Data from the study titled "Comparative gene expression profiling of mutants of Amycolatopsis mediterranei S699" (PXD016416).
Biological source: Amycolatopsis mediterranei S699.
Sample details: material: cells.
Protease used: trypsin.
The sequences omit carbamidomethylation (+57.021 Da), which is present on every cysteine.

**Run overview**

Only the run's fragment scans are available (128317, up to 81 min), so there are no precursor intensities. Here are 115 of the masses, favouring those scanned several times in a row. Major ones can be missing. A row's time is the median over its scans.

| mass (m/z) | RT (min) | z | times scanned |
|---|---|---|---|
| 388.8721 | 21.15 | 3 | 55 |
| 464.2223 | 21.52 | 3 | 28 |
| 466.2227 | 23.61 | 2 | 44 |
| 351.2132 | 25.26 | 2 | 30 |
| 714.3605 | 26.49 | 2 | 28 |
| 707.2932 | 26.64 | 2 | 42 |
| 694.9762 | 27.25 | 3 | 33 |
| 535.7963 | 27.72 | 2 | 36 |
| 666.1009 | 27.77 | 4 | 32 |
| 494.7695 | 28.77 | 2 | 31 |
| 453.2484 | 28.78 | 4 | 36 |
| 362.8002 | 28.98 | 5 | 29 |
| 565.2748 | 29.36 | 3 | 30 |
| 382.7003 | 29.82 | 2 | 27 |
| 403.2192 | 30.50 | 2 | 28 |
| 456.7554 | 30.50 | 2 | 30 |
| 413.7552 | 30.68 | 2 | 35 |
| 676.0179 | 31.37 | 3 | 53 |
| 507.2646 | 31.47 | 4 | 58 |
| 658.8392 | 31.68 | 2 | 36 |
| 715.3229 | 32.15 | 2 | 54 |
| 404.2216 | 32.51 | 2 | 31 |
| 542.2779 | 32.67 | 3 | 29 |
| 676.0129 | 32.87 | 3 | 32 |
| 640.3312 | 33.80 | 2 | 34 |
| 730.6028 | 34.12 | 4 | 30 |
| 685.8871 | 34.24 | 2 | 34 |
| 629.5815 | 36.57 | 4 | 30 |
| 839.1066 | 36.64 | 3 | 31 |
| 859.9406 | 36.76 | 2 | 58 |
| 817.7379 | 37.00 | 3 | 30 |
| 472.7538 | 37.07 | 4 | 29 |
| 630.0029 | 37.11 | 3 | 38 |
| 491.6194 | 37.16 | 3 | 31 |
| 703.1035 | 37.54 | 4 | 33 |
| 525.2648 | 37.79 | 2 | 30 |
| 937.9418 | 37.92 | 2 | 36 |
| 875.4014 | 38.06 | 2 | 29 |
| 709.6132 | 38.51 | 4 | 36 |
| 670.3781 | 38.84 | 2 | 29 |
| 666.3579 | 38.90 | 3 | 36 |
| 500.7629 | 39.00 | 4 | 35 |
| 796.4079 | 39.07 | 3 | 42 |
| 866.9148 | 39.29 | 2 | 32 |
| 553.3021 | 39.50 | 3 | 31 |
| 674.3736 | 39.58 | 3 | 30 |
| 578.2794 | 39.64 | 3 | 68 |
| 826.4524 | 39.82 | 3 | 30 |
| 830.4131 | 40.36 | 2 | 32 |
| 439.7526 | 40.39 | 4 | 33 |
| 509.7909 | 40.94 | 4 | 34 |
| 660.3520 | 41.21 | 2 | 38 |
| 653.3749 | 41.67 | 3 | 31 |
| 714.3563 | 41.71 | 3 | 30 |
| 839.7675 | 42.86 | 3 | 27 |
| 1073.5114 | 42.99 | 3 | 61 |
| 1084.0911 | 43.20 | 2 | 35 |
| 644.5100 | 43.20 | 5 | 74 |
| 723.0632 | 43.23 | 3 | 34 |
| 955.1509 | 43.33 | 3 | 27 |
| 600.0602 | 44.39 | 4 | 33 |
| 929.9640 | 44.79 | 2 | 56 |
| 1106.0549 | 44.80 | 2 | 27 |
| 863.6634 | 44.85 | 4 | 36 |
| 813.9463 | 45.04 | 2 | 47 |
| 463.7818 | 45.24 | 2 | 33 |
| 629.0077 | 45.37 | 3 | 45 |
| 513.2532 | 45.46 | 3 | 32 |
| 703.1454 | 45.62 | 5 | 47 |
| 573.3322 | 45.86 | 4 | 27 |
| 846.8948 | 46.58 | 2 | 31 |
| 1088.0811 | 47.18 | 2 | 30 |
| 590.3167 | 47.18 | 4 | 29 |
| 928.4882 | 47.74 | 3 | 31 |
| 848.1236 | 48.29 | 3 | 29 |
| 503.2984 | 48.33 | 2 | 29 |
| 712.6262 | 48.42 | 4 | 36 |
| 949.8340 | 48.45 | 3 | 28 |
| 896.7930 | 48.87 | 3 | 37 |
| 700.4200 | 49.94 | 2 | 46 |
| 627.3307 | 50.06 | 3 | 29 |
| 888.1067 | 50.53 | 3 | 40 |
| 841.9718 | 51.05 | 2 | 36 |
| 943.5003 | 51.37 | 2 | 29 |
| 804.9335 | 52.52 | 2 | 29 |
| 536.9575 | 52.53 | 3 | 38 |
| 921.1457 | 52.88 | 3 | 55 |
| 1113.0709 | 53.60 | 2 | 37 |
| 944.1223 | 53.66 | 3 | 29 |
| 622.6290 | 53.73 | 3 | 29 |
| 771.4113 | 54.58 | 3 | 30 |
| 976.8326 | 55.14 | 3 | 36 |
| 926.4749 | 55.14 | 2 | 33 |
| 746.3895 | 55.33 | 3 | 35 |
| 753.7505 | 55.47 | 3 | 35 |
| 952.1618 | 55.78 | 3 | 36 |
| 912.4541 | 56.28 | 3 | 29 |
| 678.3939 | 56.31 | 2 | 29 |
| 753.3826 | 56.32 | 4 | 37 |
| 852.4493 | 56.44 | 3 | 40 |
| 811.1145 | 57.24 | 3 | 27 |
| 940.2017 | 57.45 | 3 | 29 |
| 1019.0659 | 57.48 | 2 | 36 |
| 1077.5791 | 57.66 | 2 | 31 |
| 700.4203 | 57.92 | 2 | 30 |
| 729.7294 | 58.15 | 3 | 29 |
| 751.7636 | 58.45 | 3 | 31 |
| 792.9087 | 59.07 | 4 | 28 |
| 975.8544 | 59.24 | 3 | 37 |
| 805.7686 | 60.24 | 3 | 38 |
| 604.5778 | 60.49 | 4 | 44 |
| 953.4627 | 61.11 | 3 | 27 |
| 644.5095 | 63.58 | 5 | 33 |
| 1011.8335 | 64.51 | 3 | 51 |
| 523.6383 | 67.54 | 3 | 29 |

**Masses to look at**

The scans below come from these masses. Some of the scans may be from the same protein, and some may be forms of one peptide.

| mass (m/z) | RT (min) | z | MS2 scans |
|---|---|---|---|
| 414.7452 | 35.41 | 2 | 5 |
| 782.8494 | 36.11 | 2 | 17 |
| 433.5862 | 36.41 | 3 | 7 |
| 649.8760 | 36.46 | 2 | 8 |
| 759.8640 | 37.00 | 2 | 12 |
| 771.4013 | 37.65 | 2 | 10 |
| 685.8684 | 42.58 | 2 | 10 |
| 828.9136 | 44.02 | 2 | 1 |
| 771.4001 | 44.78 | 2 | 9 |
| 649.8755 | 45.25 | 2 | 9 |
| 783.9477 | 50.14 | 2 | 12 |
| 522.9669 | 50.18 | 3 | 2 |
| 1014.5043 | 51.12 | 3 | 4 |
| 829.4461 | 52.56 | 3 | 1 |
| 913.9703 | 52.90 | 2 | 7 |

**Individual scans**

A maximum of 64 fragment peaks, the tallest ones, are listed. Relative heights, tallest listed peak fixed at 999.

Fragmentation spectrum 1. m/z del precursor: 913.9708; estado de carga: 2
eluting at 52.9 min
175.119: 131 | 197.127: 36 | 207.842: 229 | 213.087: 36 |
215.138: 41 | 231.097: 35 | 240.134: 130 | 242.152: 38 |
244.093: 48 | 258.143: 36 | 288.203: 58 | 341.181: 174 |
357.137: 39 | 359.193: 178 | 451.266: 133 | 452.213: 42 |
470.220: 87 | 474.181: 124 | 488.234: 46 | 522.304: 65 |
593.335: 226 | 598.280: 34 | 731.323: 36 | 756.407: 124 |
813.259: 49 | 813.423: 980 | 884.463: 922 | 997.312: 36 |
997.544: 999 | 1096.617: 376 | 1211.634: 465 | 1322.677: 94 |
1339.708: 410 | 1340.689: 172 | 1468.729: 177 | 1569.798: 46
Fragment matches: y1 175.119; y2 288.203; y3 451.266; y4 522.304; y5 593.335; y6 756.407; y7 813.423; y8 884.463; y9 997.544; y10 1096.617; y11 1211.634; y12 1339.708; y13 1468.729; y14 1569.798; b3 258.143; b4 359.193; b5 488.234; b7 731.323; y12-NH3 1322.677; b3-H2O 240.134; b4-H2O 341.181; b5-H2O 470.220; b6-H2O 598.280; internal IT-H2O 197.127; internal TE-H2O 213.087; internal IT 215.138; internal TE 231.097; internal LAG 242.152; internal QD 244.093; internal TEQD 474.181
Potential peptides:
* GSITEQDVLAGYAAYLR: secure, 99%

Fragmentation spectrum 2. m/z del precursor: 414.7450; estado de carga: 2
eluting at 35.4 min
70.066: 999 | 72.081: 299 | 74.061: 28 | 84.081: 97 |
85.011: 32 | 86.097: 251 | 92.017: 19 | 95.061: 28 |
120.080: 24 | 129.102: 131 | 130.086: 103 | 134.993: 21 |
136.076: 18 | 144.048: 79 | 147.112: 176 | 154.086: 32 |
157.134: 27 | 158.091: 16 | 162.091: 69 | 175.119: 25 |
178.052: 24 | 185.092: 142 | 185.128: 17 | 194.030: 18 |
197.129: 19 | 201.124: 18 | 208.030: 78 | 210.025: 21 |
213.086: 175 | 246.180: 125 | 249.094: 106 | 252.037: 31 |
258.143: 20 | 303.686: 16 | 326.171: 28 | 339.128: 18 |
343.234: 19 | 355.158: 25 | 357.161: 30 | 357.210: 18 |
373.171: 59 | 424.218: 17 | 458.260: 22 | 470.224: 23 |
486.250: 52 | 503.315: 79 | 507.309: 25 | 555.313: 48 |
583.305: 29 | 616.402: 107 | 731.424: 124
Fragment matches: y1 147.112; y2 246.180; y5 503.315; y6 616.402; y7 731.424; b2 213.086; b3 326.171; b5 470.224; b6 583.305; y1-H2O 129.102; y1-NH3 130.086; y7-H2O++ 357.210; a2 185.092; a6 555.313; internal LS 201.124; internal LSG 258.143; internal DLSG 373.171; immonium P 70.066; immonium V 72.081; immonium K-NH3 84.081; immonium L/I 86.097
Potential peptides:
* PDLSGIVK: secure, 99%

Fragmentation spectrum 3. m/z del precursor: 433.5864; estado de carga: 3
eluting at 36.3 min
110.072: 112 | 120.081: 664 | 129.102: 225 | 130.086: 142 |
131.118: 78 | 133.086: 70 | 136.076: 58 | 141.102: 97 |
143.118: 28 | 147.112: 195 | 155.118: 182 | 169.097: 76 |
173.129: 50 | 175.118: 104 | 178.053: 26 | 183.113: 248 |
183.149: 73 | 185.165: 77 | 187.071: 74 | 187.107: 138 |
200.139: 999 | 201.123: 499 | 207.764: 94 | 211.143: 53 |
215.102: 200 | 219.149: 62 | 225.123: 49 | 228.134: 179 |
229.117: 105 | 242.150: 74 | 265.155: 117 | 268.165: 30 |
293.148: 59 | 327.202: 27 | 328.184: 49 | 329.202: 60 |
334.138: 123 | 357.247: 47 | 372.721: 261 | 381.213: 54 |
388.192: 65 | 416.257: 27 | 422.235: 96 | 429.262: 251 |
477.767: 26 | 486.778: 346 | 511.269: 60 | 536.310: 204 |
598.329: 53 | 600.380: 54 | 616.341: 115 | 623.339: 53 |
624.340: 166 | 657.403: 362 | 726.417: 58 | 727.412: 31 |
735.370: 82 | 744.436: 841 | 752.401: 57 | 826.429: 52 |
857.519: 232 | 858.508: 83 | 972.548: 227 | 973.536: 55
Fragment matches: y1 147.112; y3 357.247; y5 600.380; y6 657.403; y6++ 329.202; y7 744.436; y7++ 372.721; y8 857.519; y8++ 429.262; y9 972.548; y9++ 486.778; y10++ 536.310; b2 228.134; b3 327.202; y1-H2O 129.102; y1-NH3 130.086; y7-H2O 726.417; y7-NH3 727.412; y9-H2O++ 477.767; b6-H2O 624.340; b10-H2O++ 511.269; a2 200.139; internal LS-CO 173.129; internal LS-H2O 183.113; internal PL-CO 183.149; internal VD-CO 187.107; internal LS 201.123; internal PL 211.143; internal VD 215.102; internal DL 229.117; internal LVD 328.184; internal SGSR 388.192
Potential peptides:
* NLVDLSGSRPLK: secure, 99%

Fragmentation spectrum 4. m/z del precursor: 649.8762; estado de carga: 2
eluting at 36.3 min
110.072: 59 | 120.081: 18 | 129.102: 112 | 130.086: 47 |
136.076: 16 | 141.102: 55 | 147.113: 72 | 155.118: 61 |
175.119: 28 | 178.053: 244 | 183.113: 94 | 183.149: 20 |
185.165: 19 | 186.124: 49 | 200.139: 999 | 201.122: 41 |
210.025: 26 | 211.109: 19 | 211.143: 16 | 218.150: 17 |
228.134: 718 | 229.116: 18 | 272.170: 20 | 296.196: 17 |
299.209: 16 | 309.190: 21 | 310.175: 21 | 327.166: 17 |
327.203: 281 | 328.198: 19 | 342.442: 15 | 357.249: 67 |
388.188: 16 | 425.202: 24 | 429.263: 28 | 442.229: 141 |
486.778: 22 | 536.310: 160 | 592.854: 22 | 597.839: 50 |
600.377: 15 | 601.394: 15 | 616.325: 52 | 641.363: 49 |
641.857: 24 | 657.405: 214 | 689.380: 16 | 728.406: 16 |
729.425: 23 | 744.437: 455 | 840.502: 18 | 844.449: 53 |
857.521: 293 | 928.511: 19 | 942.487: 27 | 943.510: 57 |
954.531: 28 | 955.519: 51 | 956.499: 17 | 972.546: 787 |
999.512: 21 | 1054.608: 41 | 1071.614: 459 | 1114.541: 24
Same neutral mass as scan 3, at another charge and at about the same time. Recurring here: that scan's y5, y6, y7, y8, y8++, y9, y9++ and y10++.
Fragment matches: y1 147.113; y3 357.249; y5 600.377; y6 657.405; y7 744.437; y8 857.521; y8++ 429.263; y9 972.546; y9++ 486.778; y10 1071.614; y10++ 536.310; y11++ 592.854; b2 228.134; b3 327.203; b4 442.229; y1-H2O 129.102; y1-NH3 130.086; y9-H2O 954.531; y9-NH3 955.519; b2-NH3 211.109; b3-H2O 309.190; b3-NH3 310.175; b4-NH3 425.202; a2 200.139; a3 299.209; precursor-NH3++ 641.363; internal LS-H2O 183.113; internal PL-CO 183.149; internal LS 201.122; internal PL 211.143; internal DL 229.116
Potential peptides:
* NLVDLSGSRPLK: secure, 99%

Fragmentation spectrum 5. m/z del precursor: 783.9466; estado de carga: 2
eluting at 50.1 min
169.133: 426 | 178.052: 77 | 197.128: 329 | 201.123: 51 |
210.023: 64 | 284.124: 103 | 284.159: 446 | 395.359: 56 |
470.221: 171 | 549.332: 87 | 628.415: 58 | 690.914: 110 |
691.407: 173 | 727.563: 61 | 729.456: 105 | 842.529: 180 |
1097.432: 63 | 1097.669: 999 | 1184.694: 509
Fragment matches: y6 628.415; y7 729.456; y11 1097.669; y11++ 549.332; y12 1184.694; y14++ 690.914; b3 284.124; b5 470.221; internal PV-CO 169.133; internal PV 197.128; internal PVS 284.159
Potential peptides:
* GEPVSPSAITALVAVR: probable, 90%

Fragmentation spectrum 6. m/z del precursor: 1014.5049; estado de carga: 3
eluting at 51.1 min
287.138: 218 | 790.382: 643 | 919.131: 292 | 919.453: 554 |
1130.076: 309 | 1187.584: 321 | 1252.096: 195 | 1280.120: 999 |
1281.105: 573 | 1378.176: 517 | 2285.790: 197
Fragment matches: y7 790.382; y21++ 1130.076; y22++ 1187.584; y24++ 1280.120; y26++ 1378.176; b4 287.138
Potential peptides:
* AGASPVGQDTGLAEIRDTVEQGVPGFEGQR: uncertain, 60%

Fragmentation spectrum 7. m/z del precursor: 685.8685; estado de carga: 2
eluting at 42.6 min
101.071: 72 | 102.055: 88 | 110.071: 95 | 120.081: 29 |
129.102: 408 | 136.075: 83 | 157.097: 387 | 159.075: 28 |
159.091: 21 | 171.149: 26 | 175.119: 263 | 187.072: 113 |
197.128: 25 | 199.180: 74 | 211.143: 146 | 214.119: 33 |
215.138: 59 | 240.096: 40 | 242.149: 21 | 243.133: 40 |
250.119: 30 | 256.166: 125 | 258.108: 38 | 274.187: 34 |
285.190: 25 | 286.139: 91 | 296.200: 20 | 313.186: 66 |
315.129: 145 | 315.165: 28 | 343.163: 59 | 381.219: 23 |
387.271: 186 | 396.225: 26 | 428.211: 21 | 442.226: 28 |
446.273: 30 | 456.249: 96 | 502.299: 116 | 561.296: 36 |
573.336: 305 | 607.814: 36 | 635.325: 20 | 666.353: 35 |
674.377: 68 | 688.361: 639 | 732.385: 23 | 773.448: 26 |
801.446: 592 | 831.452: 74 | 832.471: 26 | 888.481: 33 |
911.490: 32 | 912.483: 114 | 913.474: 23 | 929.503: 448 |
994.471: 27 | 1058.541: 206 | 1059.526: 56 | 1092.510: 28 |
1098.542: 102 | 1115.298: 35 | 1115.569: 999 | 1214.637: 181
Fragment matches: y1 175.119; y2 274.187; y3 387.271; y4 502.299; y5 573.336; y6 688.361; y7 801.446; y8 929.503; y9 1058.541; y10 1115.569; y11 1214.637; b2 157.097; b3 256.166; b4 313.186; b5 442.226; y8-H2O 911.490; y8-NH3 912.483; y8-H2O++ 456.249; y10-NH3 1098.542; a2 129.102; a4 285.190; internal GE-CO 159.075; internal GE 187.072; internal EQ-H2O 240.096; internal QL 242.149; internal EQ 258.108; internal VGE 286.139; internal GEQ 315.129; internal GEQL 428.211; immonium Q 101.071; immonium E 102.055
Potential peptides:
* GVVGEQLDADLVR: secure, 99%
Probable second peptide in the scan: GAHQQIGTAETADVLDLASR, charge 3, m/z 685.01; its peaks: y4 446.273; y5 561.296; b6 635.325; y7 773.448; y8 888.481

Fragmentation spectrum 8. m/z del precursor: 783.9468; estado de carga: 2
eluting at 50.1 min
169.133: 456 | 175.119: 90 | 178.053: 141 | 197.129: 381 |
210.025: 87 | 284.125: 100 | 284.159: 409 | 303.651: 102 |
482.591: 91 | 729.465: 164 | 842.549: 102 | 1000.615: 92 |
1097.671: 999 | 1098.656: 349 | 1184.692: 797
The same precursor as scan 5 and at about the same time. Shared peaks include that scan's b3, y7, y11 and y12.
Fragment matches: y1 175.119; y7 729.465; y8 842.549; y10 1000.615; y11 1097.671; y12 1184.692; b3 284.125; internal PV-CO 169.133; internal PV 197.129; internal PVS 284.159
Potential peptides:
* GEPVSPSAITALVAVR: probable, 90%

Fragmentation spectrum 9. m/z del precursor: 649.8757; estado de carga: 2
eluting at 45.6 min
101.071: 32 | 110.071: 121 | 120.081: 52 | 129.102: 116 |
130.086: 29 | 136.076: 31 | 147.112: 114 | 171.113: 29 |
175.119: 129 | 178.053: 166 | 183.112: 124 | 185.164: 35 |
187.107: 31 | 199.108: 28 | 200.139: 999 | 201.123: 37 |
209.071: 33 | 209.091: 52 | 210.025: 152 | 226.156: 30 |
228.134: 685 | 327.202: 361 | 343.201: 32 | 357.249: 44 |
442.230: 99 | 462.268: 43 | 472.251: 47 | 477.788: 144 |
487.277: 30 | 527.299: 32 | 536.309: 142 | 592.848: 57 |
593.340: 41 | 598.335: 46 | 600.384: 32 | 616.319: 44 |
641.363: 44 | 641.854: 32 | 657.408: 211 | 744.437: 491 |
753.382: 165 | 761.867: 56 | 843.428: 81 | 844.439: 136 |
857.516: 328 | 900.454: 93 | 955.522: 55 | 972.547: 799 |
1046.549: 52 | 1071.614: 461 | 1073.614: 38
The same neutral mass as scan 3, in a different charge state, but 9 min later. Shared peaks include that scan's y1, y3, y5, y6, y7, y8, y9 and y10++.
Fragment matches: y1 147.112; y3 357.249; y5 600.384; y6 657.408; y7 744.437; y8 857.516; y9 972.547; y10 1071.614; y10++ 536.309; y11++ 592.848; b2 228.134; b3 327.202; b4 442.230; y1-H2O 129.102; y1-NH3 130.086; y9-NH3 955.522; y10-H2O++ 527.299; a2 200.139; precursor-NH3++ 641.363; internal LS-H2O 183.112; internal LS 201.123
Potential peptides:
* NLVDLSGSRPLK: secure, 99%

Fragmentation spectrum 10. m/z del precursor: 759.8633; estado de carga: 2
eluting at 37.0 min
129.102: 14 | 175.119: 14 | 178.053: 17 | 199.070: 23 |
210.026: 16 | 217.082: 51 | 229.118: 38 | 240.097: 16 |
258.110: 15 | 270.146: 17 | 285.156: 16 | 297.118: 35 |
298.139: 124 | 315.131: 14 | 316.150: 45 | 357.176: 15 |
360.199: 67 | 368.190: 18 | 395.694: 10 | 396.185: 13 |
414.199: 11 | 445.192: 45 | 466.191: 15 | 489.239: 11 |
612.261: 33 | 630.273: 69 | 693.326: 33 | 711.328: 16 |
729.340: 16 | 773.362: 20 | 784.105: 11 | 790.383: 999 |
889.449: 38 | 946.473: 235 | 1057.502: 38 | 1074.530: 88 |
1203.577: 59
Fragment matches: y1 175.119; y3 360.199; y4 489.239; y6 693.326; y7 790.383; y7++ 395.694; y8 889.449; y9 946.473; y10 1074.530; y11 1203.577; b2 217.082; b3 316.150; b4 445.192; b6 630.273; b7 729.340; y7-NH3 773.362; y10-NH3 1057.502; b2-H2O 199.070; b3-H2O 298.139; b6-H2O 612.261; b7-H2O 711.328; internal VE 229.118; internal EQ-H2O 240.097; internal EQ 258.110; internal QGV 285.156; internal EQG-H2O 297.118; internal EQG 315.131; internal VEQ 357.176; internal VEQG 414.199
Potential peptides:
* DTVEQGVPGFEGQR: secure, 99%

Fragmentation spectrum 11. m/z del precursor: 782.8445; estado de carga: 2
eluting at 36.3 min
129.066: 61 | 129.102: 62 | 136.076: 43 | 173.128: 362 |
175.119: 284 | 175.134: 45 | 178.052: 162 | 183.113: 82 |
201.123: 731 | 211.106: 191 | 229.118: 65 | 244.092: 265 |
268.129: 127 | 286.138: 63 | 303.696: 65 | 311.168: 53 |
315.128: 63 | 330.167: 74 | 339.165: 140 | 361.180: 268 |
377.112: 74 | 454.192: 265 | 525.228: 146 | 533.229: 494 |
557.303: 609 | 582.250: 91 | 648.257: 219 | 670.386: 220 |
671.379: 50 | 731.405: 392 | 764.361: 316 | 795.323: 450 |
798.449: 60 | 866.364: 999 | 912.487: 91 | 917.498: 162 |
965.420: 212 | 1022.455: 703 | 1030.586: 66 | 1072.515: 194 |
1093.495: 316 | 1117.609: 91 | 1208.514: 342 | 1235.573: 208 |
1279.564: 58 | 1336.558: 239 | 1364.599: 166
Fragment matches: y1 175.119; y3 361.180; y5 533.229; y6 648.257; y7 795.323; y8 866.364; y9 965.420; y10 1022.455; y11 1093.495; y12 1208.514; y13 1279.564; y14 1336.558; b2 229.118; b3 286.138; b2-H2O 211.106; b3-H2O 268.129; b4-H2O 339.165; b5-H2O 454.192; b6-H2O 525.228; b7-H2O 582.250; a2 201.123; internal GA 129.066; internal GAD 244.092; internal GADA 315.128
Potential peptides:
* EVGADAGVAFDGDADR: secure, 99%
Probable second peptide in the scan: TVEYCNQLPVGER, charge 2, m/z 782.88; its peaks: b3 330.167; y5 557.303; y6 670.386; y7 798.449; y8 912.487; y9 1072.515; y10 1235.573

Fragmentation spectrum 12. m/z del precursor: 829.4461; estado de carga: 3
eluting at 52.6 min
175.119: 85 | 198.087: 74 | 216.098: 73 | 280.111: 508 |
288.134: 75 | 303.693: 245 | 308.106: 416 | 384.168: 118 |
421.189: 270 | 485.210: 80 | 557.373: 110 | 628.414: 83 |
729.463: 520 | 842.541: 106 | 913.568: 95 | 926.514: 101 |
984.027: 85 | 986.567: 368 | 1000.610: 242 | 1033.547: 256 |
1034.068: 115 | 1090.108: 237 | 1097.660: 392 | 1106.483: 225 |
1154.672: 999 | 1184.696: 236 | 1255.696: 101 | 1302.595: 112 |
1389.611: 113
Relative to scan 8, this peptide measures about 919.44 Da heavier. Recurring here: that scan's y1, y7, y8, y10, y11 and y12.
Fragment matches: y1 175.119; y5 557.373; y6 628.414; y7 729.463; y8 842.541; y9 913.568; y10 1000.610; y11 1097.660; y12 1184.696; y18++ 926.514; y19++ 984.027; y20++ 1033.547; y21++ 1090.108; b2 308.106; b3 421.189; b9 1106.483; b11 1302.595; a2 280.111
Potential peptides:
* CFIVDERGEPVSPSAITALVAVR: probable, 90%

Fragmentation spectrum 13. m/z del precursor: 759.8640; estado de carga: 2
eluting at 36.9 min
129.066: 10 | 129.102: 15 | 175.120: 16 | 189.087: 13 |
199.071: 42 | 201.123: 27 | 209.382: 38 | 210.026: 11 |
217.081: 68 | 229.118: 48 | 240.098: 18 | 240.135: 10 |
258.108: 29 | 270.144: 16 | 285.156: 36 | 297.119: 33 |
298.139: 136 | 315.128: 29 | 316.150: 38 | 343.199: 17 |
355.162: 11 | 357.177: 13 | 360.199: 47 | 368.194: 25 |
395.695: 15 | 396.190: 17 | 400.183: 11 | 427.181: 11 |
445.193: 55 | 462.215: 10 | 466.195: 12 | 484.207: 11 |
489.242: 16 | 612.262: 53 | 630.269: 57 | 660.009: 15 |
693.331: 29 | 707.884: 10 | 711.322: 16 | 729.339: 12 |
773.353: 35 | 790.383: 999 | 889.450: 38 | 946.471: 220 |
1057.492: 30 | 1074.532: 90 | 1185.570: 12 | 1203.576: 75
The same precursor as scan 10 and at about the same time. The peaks in common include scan 10's y4, y6, y7, y7++, y8, y9, y10 and y11.
Fragment matches: y1 175.120; y3 360.199; y4 489.242; y6 693.331; y7 790.383; y7++ 395.695; y8 889.450; y9 946.471; y10 1074.532; y11 1203.576; b2 217.081; b3 316.150; b4 445.193; b6 630.269; b7 729.339; y7-NH3 773.353; y11-H2O 1185.570; b2-H2O 199.071; b3-H2O 298.139; b4-H2O 427.181; b6-H2O 612.262; a2 189.087; internal TV 201.123; internal VE 229.118; internal EQ-H2O 240.098; internal EQ 258.108; internal QGV 285.156; internal EQG-H2O 297.119; internal EQG 315.128; internal VEQ 357.177
Potential peptides:
* DTVEQGVPGFEGQR: secure, 99%

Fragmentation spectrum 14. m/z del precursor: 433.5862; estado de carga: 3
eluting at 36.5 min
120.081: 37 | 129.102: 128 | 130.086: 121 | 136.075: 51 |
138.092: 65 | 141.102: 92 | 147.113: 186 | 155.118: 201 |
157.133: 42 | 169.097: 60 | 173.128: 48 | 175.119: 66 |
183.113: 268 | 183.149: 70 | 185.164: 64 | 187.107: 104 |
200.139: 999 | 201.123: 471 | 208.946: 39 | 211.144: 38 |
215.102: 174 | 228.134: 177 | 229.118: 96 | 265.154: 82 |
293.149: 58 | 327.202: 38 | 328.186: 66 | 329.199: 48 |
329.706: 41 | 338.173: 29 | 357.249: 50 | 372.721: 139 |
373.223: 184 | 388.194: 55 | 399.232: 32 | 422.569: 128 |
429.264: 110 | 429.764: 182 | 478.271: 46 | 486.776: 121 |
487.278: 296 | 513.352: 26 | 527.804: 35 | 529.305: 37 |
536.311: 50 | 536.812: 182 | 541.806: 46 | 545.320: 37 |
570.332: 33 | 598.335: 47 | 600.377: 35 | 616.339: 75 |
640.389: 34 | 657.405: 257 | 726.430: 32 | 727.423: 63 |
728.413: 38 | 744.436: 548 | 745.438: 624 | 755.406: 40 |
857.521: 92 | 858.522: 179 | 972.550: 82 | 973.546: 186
Same neutral mass as scan 9, in a different charge state, but 9 min earlier. Shared peaks include that scan's y1, y3, y5, y6, y7, y8, y9 and y10++.
Fragment matches: y1 147.113; y3 357.249; y4 513.352; y5 600.377; y6 657.405; y7 744.436; y7++ 372.721; y8 857.521; y8++ 429.264; y9 972.550; y9++ 486.776; y10++ 536.311; b2 228.134; b3 327.202; y1-H2O 129.102; y1-NH3 130.086; y7-H2O 726.430; y10-NH3++ 527.804; a2 200.139; internal LS-CO 173.128; internal LS-H2O 183.113; internal PL-CO 183.149; internal VD-CO 187.107; internal LS 201.123; internal PL 211.144; internal VD 215.102; internal DL 229.118; internal LVD 328.186; internal SGSR 388.194
Potential peptides:
* NLVDLSGSRPLK: secure, 99%

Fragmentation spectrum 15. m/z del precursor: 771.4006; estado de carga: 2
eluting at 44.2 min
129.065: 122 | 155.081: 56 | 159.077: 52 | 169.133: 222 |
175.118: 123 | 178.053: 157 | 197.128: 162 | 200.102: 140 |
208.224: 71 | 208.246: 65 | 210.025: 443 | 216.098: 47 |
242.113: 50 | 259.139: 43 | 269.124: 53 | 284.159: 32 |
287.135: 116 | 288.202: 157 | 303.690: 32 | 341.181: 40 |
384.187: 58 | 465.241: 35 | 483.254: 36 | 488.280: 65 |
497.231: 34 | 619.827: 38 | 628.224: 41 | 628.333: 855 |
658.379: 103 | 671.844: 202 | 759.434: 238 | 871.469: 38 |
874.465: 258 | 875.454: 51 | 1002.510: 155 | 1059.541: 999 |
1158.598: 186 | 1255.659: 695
Fragment matches: y1 175.118; y2 288.202; y4 488.280; y6 658.379; y7 759.434; y8 874.465; y9 1002.510; y10 1059.541; y11 1158.598; y12 1255.659; y12++ 628.333; y13++ 671.844; b2 129.065; b3 200.102; b4 287.135; b5 384.187; b6 483.254; y12-NH3++ 619.827; b4-H2O 269.124; b6-H2O 465.241; a4 259.139; internal AS 159.077; internal PV-CO 169.133; internal PV 197.128; internal GAS 216.098; internal SPV 284.159; internal SPVG 341.181; internal PVGQD 497.231
Potential peptides:
* AGASPVGQDTGLAEIR: secure, 99%

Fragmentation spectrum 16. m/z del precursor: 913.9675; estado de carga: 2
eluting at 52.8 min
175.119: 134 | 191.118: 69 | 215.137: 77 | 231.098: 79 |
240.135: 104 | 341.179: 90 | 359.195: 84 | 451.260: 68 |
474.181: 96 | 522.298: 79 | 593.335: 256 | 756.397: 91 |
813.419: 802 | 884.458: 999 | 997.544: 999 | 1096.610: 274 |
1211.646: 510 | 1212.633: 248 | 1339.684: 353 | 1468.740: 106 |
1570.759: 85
The same precursor as scan 1 and at about the same time. Recurring here: that scan's y6, y7, y8, y9, y10, y11, y12 and y13.
Fragment matches: y1 175.119; y3 451.260; y4 522.298; y5 593.335; y6 756.397; y7 813.419; y8 884.458; y9 997.544; y10 1096.610; y11 1211.646; y12 1339.684; y13 1468.740; b4 359.195; b3-H2O 240.135; b4-H2O 341.179; internal IT 215.137; internal TE 231.098; internal TEQD 474.181
Potential peptides:
* GSITEQDVLAGYAAYLR: secure, 99%

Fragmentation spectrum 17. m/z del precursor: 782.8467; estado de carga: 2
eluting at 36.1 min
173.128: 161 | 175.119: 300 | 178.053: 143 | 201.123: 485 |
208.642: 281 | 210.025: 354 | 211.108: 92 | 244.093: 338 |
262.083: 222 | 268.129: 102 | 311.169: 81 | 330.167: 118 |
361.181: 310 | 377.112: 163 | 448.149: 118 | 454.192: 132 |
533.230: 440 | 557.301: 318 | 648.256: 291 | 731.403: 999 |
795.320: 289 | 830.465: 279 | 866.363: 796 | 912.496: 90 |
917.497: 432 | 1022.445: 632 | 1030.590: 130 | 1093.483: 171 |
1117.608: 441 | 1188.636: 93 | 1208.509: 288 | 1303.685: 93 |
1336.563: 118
Same precursor as scan 11 and at about the same time. Recurring here: that scan's y5, y6, y7, y8, y10, y11, y12 and y14.
Fragment matches: y1 175.119; y3 361.181; y5 533.230; y6 648.256; y7 795.320; y8 866.363; y10 1022.445; y11 1093.483; y12 1208.509; y14 1336.563; b2-H2O 211.108; b3-H2O 268.129; b5-H2O 454.192; a2 201.123; internal GAD 244.093
Potential peptides:
* EVGADAGVAFDGDADR: secure, 99%

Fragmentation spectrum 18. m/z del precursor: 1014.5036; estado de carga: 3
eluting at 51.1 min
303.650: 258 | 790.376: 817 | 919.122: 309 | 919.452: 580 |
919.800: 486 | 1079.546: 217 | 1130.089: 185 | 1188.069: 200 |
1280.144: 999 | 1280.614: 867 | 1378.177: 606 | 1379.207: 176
Fragment matches: y7 790.376; y20++ 1079.546; y21++ 1130.089; y24++ 1280.144; y26++ 1378.177
Potential peptides:
* AGASPVGQDTGLAEIRDTVEQGVPGFEGQR: uncertain, 60%

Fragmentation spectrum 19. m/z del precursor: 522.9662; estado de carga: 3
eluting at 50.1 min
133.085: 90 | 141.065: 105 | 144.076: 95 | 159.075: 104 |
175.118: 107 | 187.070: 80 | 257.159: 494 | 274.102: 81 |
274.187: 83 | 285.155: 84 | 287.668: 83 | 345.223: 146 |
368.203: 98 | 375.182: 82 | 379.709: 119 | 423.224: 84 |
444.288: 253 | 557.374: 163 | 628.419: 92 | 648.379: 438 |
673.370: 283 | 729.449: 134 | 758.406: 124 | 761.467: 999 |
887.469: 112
Compared with scan 12, this peptide measures about 919.44 Da lighter. Recurring here: that scan's y1, y5, y6 and y7.
Fragment matches: y1 175.118; y2 274.187; y3 345.223; y4 444.288; y5 557.374; y6 628.419; y7 729.449; b2 187.070; y2-NH3 257.159; a2 159.075
Potential peptides:
* GEPVSPSAITALVAVR: secure, 99%

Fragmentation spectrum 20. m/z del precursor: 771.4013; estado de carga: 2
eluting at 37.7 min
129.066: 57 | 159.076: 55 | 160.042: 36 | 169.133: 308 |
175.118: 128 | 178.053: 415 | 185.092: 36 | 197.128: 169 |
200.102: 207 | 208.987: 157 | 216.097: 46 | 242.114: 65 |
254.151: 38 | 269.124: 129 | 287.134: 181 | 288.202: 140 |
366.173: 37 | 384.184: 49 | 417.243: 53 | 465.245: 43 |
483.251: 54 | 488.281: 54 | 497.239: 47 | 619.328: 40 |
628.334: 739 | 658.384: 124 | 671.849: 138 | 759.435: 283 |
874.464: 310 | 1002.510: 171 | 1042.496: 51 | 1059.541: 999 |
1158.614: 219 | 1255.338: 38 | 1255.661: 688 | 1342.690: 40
The same precursor as scan 15, but 6 min earlier. Shared peaks include that scan's y7, y8, y9, y10, y11, y12, y12++ and y13++.
Fragment matches: y1 175.118; y2 288.202; y3 417.243; y4 488.281; y6 658.384; y7 759.435; y8 874.464; y9 1002.510; y10 1059.541; y11 1158.614; y12 1255.661; y12++ 628.334; y13 1342.690; y13++ 671.849; b2 129.066; b3 200.102; b4 287.134; b5 384.184; b6 483.251; y12-H2O++ 619.328; b4-H2O 269.124; b5-H2O 366.173; b6-H2O 465.245; internal AS 159.076; internal PV-CO 169.133; internal SP 185.092; internal PV 197.128; internal GAS 216.097; internal PVG 254.151
Potential peptides:
* AGASPVGQDTGLAEIR: secure, 99%

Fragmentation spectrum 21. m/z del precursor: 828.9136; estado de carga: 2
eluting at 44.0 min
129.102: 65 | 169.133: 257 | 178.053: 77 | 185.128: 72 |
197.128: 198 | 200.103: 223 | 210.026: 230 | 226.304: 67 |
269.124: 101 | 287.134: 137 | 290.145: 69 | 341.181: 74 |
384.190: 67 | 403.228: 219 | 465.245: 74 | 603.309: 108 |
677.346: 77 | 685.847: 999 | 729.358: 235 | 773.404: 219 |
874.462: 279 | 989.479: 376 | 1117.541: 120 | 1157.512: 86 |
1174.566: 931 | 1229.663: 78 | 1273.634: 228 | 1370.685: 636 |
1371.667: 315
Compared with scan 20, the neutral mass is about 115.02 Da heavier. Recurring here: that scan's b3, b4 and b5. Shifted by that mass: scan 20's y1 to 290.145 (y2 here), y2 to 403.228 (y3 here), y4 to 603.309 (y5 here), y6 to 773.404 (y7 here), y7 to 874.462 (y8 here).
Fragment matches: y2 290.145; y3 403.228; y5 603.309; y7 773.404; y8 874.462; y9 989.479; y10 1117.541; y11 1174.566; y12 1273.634; y13 1370.685; y13++ 685.847; y14++ 729.358; b3 200.103; b4 287.134; b5 384.190; b4-H2O 269.124; b6-H2O 465.245; internal PV-CO 169.133; internal LA 185.128; internal PV 197.128; internal SPVG 341.181
Potential peptides:
* AGASPVGQDTGLAEIRD: secure, 99%

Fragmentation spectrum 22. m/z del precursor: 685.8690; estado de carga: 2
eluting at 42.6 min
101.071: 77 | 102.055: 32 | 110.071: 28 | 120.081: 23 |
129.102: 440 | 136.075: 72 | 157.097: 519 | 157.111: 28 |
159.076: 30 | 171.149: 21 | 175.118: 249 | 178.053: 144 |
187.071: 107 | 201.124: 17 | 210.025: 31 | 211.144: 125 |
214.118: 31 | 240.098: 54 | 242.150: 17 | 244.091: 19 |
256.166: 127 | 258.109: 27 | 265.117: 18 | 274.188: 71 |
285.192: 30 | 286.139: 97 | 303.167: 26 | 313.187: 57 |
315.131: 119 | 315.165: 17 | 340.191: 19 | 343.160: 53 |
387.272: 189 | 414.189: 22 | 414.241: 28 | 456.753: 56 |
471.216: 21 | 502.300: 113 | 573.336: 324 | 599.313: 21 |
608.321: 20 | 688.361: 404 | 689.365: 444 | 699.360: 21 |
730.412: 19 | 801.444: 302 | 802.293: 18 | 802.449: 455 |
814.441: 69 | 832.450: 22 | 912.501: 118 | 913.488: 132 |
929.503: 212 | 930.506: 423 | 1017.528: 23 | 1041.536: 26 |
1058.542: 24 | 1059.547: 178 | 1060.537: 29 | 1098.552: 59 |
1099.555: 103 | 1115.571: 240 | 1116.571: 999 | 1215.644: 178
Same precursor as scan 7 and at about the same time. Shared peaks include scan 7's y3, y4, y5, y6, y7, y8, y9 and y10.
Fragment matches: y1 175.118; y2 274.188; y3 387.272; y4 502.300; y5 573.336; y6 688.361; y7 801.444; y8 929.503; y9 1058.542; y10 1115.571; b2 157.097; b3 256.166; b4 313.187; y10-NH3 1098.552; y11-NH3++ 599.313; a2 129.102; a4 285.192; internal GE-CO 159.076; internal GE 187.071; internal EQ-H2O 240.098; internal QL 242.150; internal EQ 258.109; internal VGE 286.139; internal GEQ 315.131; immonium Q 101.071; immonium E 102.055
Potential peptides:
* GVVGEQLDADLVR: secure, 99%

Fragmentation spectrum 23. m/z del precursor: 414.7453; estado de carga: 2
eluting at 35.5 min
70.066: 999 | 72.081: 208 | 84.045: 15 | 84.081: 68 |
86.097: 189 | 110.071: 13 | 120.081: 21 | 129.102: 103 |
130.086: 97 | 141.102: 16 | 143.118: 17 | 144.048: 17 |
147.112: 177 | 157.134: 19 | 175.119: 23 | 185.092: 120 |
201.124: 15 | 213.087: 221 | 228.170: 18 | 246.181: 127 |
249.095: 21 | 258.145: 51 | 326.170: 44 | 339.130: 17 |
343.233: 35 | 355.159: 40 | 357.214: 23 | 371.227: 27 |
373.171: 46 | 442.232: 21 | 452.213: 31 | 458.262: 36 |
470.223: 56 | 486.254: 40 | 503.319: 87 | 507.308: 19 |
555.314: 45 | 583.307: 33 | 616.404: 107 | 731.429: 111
Same precursor as scan 2 and at about the same time. Shared peaks include that scan's b3, b5, b6, y1, y2, y5, y6 and y7.
Fragment matches: y1 147.112; y2 246.181; y5 503.319; y6 616.404; y7 731.429; b2 213.087; b3 326.170; b5 470.223; b6 583.307; y1-H2O 129.102; y1-NH3 130.086; y2-H2O 228.170; y7-H2O++ 357.214; b5-H2O 452.213; a2 185.092; a5 442.232; a6 555.314; internal LS 201.124; internal LSG 258.145; internal LSGI 371.227; internal DLSG 373.171; immonium P 70.066; immonium V 72.081; immonium K-NH3 84.081; immonium L/I 86.097
Potential peptides:
* PDLSGIVK: secure, 99%

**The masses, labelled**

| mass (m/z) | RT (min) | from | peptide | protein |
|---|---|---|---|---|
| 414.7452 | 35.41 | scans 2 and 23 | PDLSGIVK | manB |
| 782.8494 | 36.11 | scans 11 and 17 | EVGADAGVAFDGDADR | manB |
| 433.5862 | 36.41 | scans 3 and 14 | NLVDLSGSRPLK | manB |
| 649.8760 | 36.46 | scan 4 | NLVDLSGSRPLK | manB |
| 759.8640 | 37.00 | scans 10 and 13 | DTVEQGVPGFEGQR | manB |
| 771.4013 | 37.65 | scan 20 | AGASPVGQDTGLAEIR | manB |
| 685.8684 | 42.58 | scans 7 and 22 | GVVGEQLDADLVR | manB |
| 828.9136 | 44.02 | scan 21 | AGASPVGQDTGLAEIRD | manB |
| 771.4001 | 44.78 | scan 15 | AGASPVGQDTGLAEIR | manB |
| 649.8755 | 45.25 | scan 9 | NLVDLSGSRPLK | manB |
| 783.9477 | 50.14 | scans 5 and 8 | GEPVSPSAITALVAVR | manB |
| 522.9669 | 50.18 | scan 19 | GEPVSPSAITALVAVR | manB |
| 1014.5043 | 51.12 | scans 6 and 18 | AGASPVGQDTGLAEIRDTVEQGVPGFEGQR (uncertain) | manB, if the peptide is right |
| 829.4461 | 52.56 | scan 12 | CFIVDERGEPVSPSAITALVAVR | manB |
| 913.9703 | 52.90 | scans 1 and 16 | GSITEQDVLAGYAAYLR | manB |

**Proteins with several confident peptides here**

- Scans 1, 2, 3, 4, 5, 7, 8, 9, 10, 11, 12, 13, 14, 15, 16, 17, 19, 20, 21, 22 and 23: 10 peptides of Phosphomannomutase/phosphoglucomutase (manB, A0A9R0P5H0). These scans cover residues 2-9, 15-27, 114-172 and 230-268 of its 451 residues. Scans 6 and 18 may belong here too.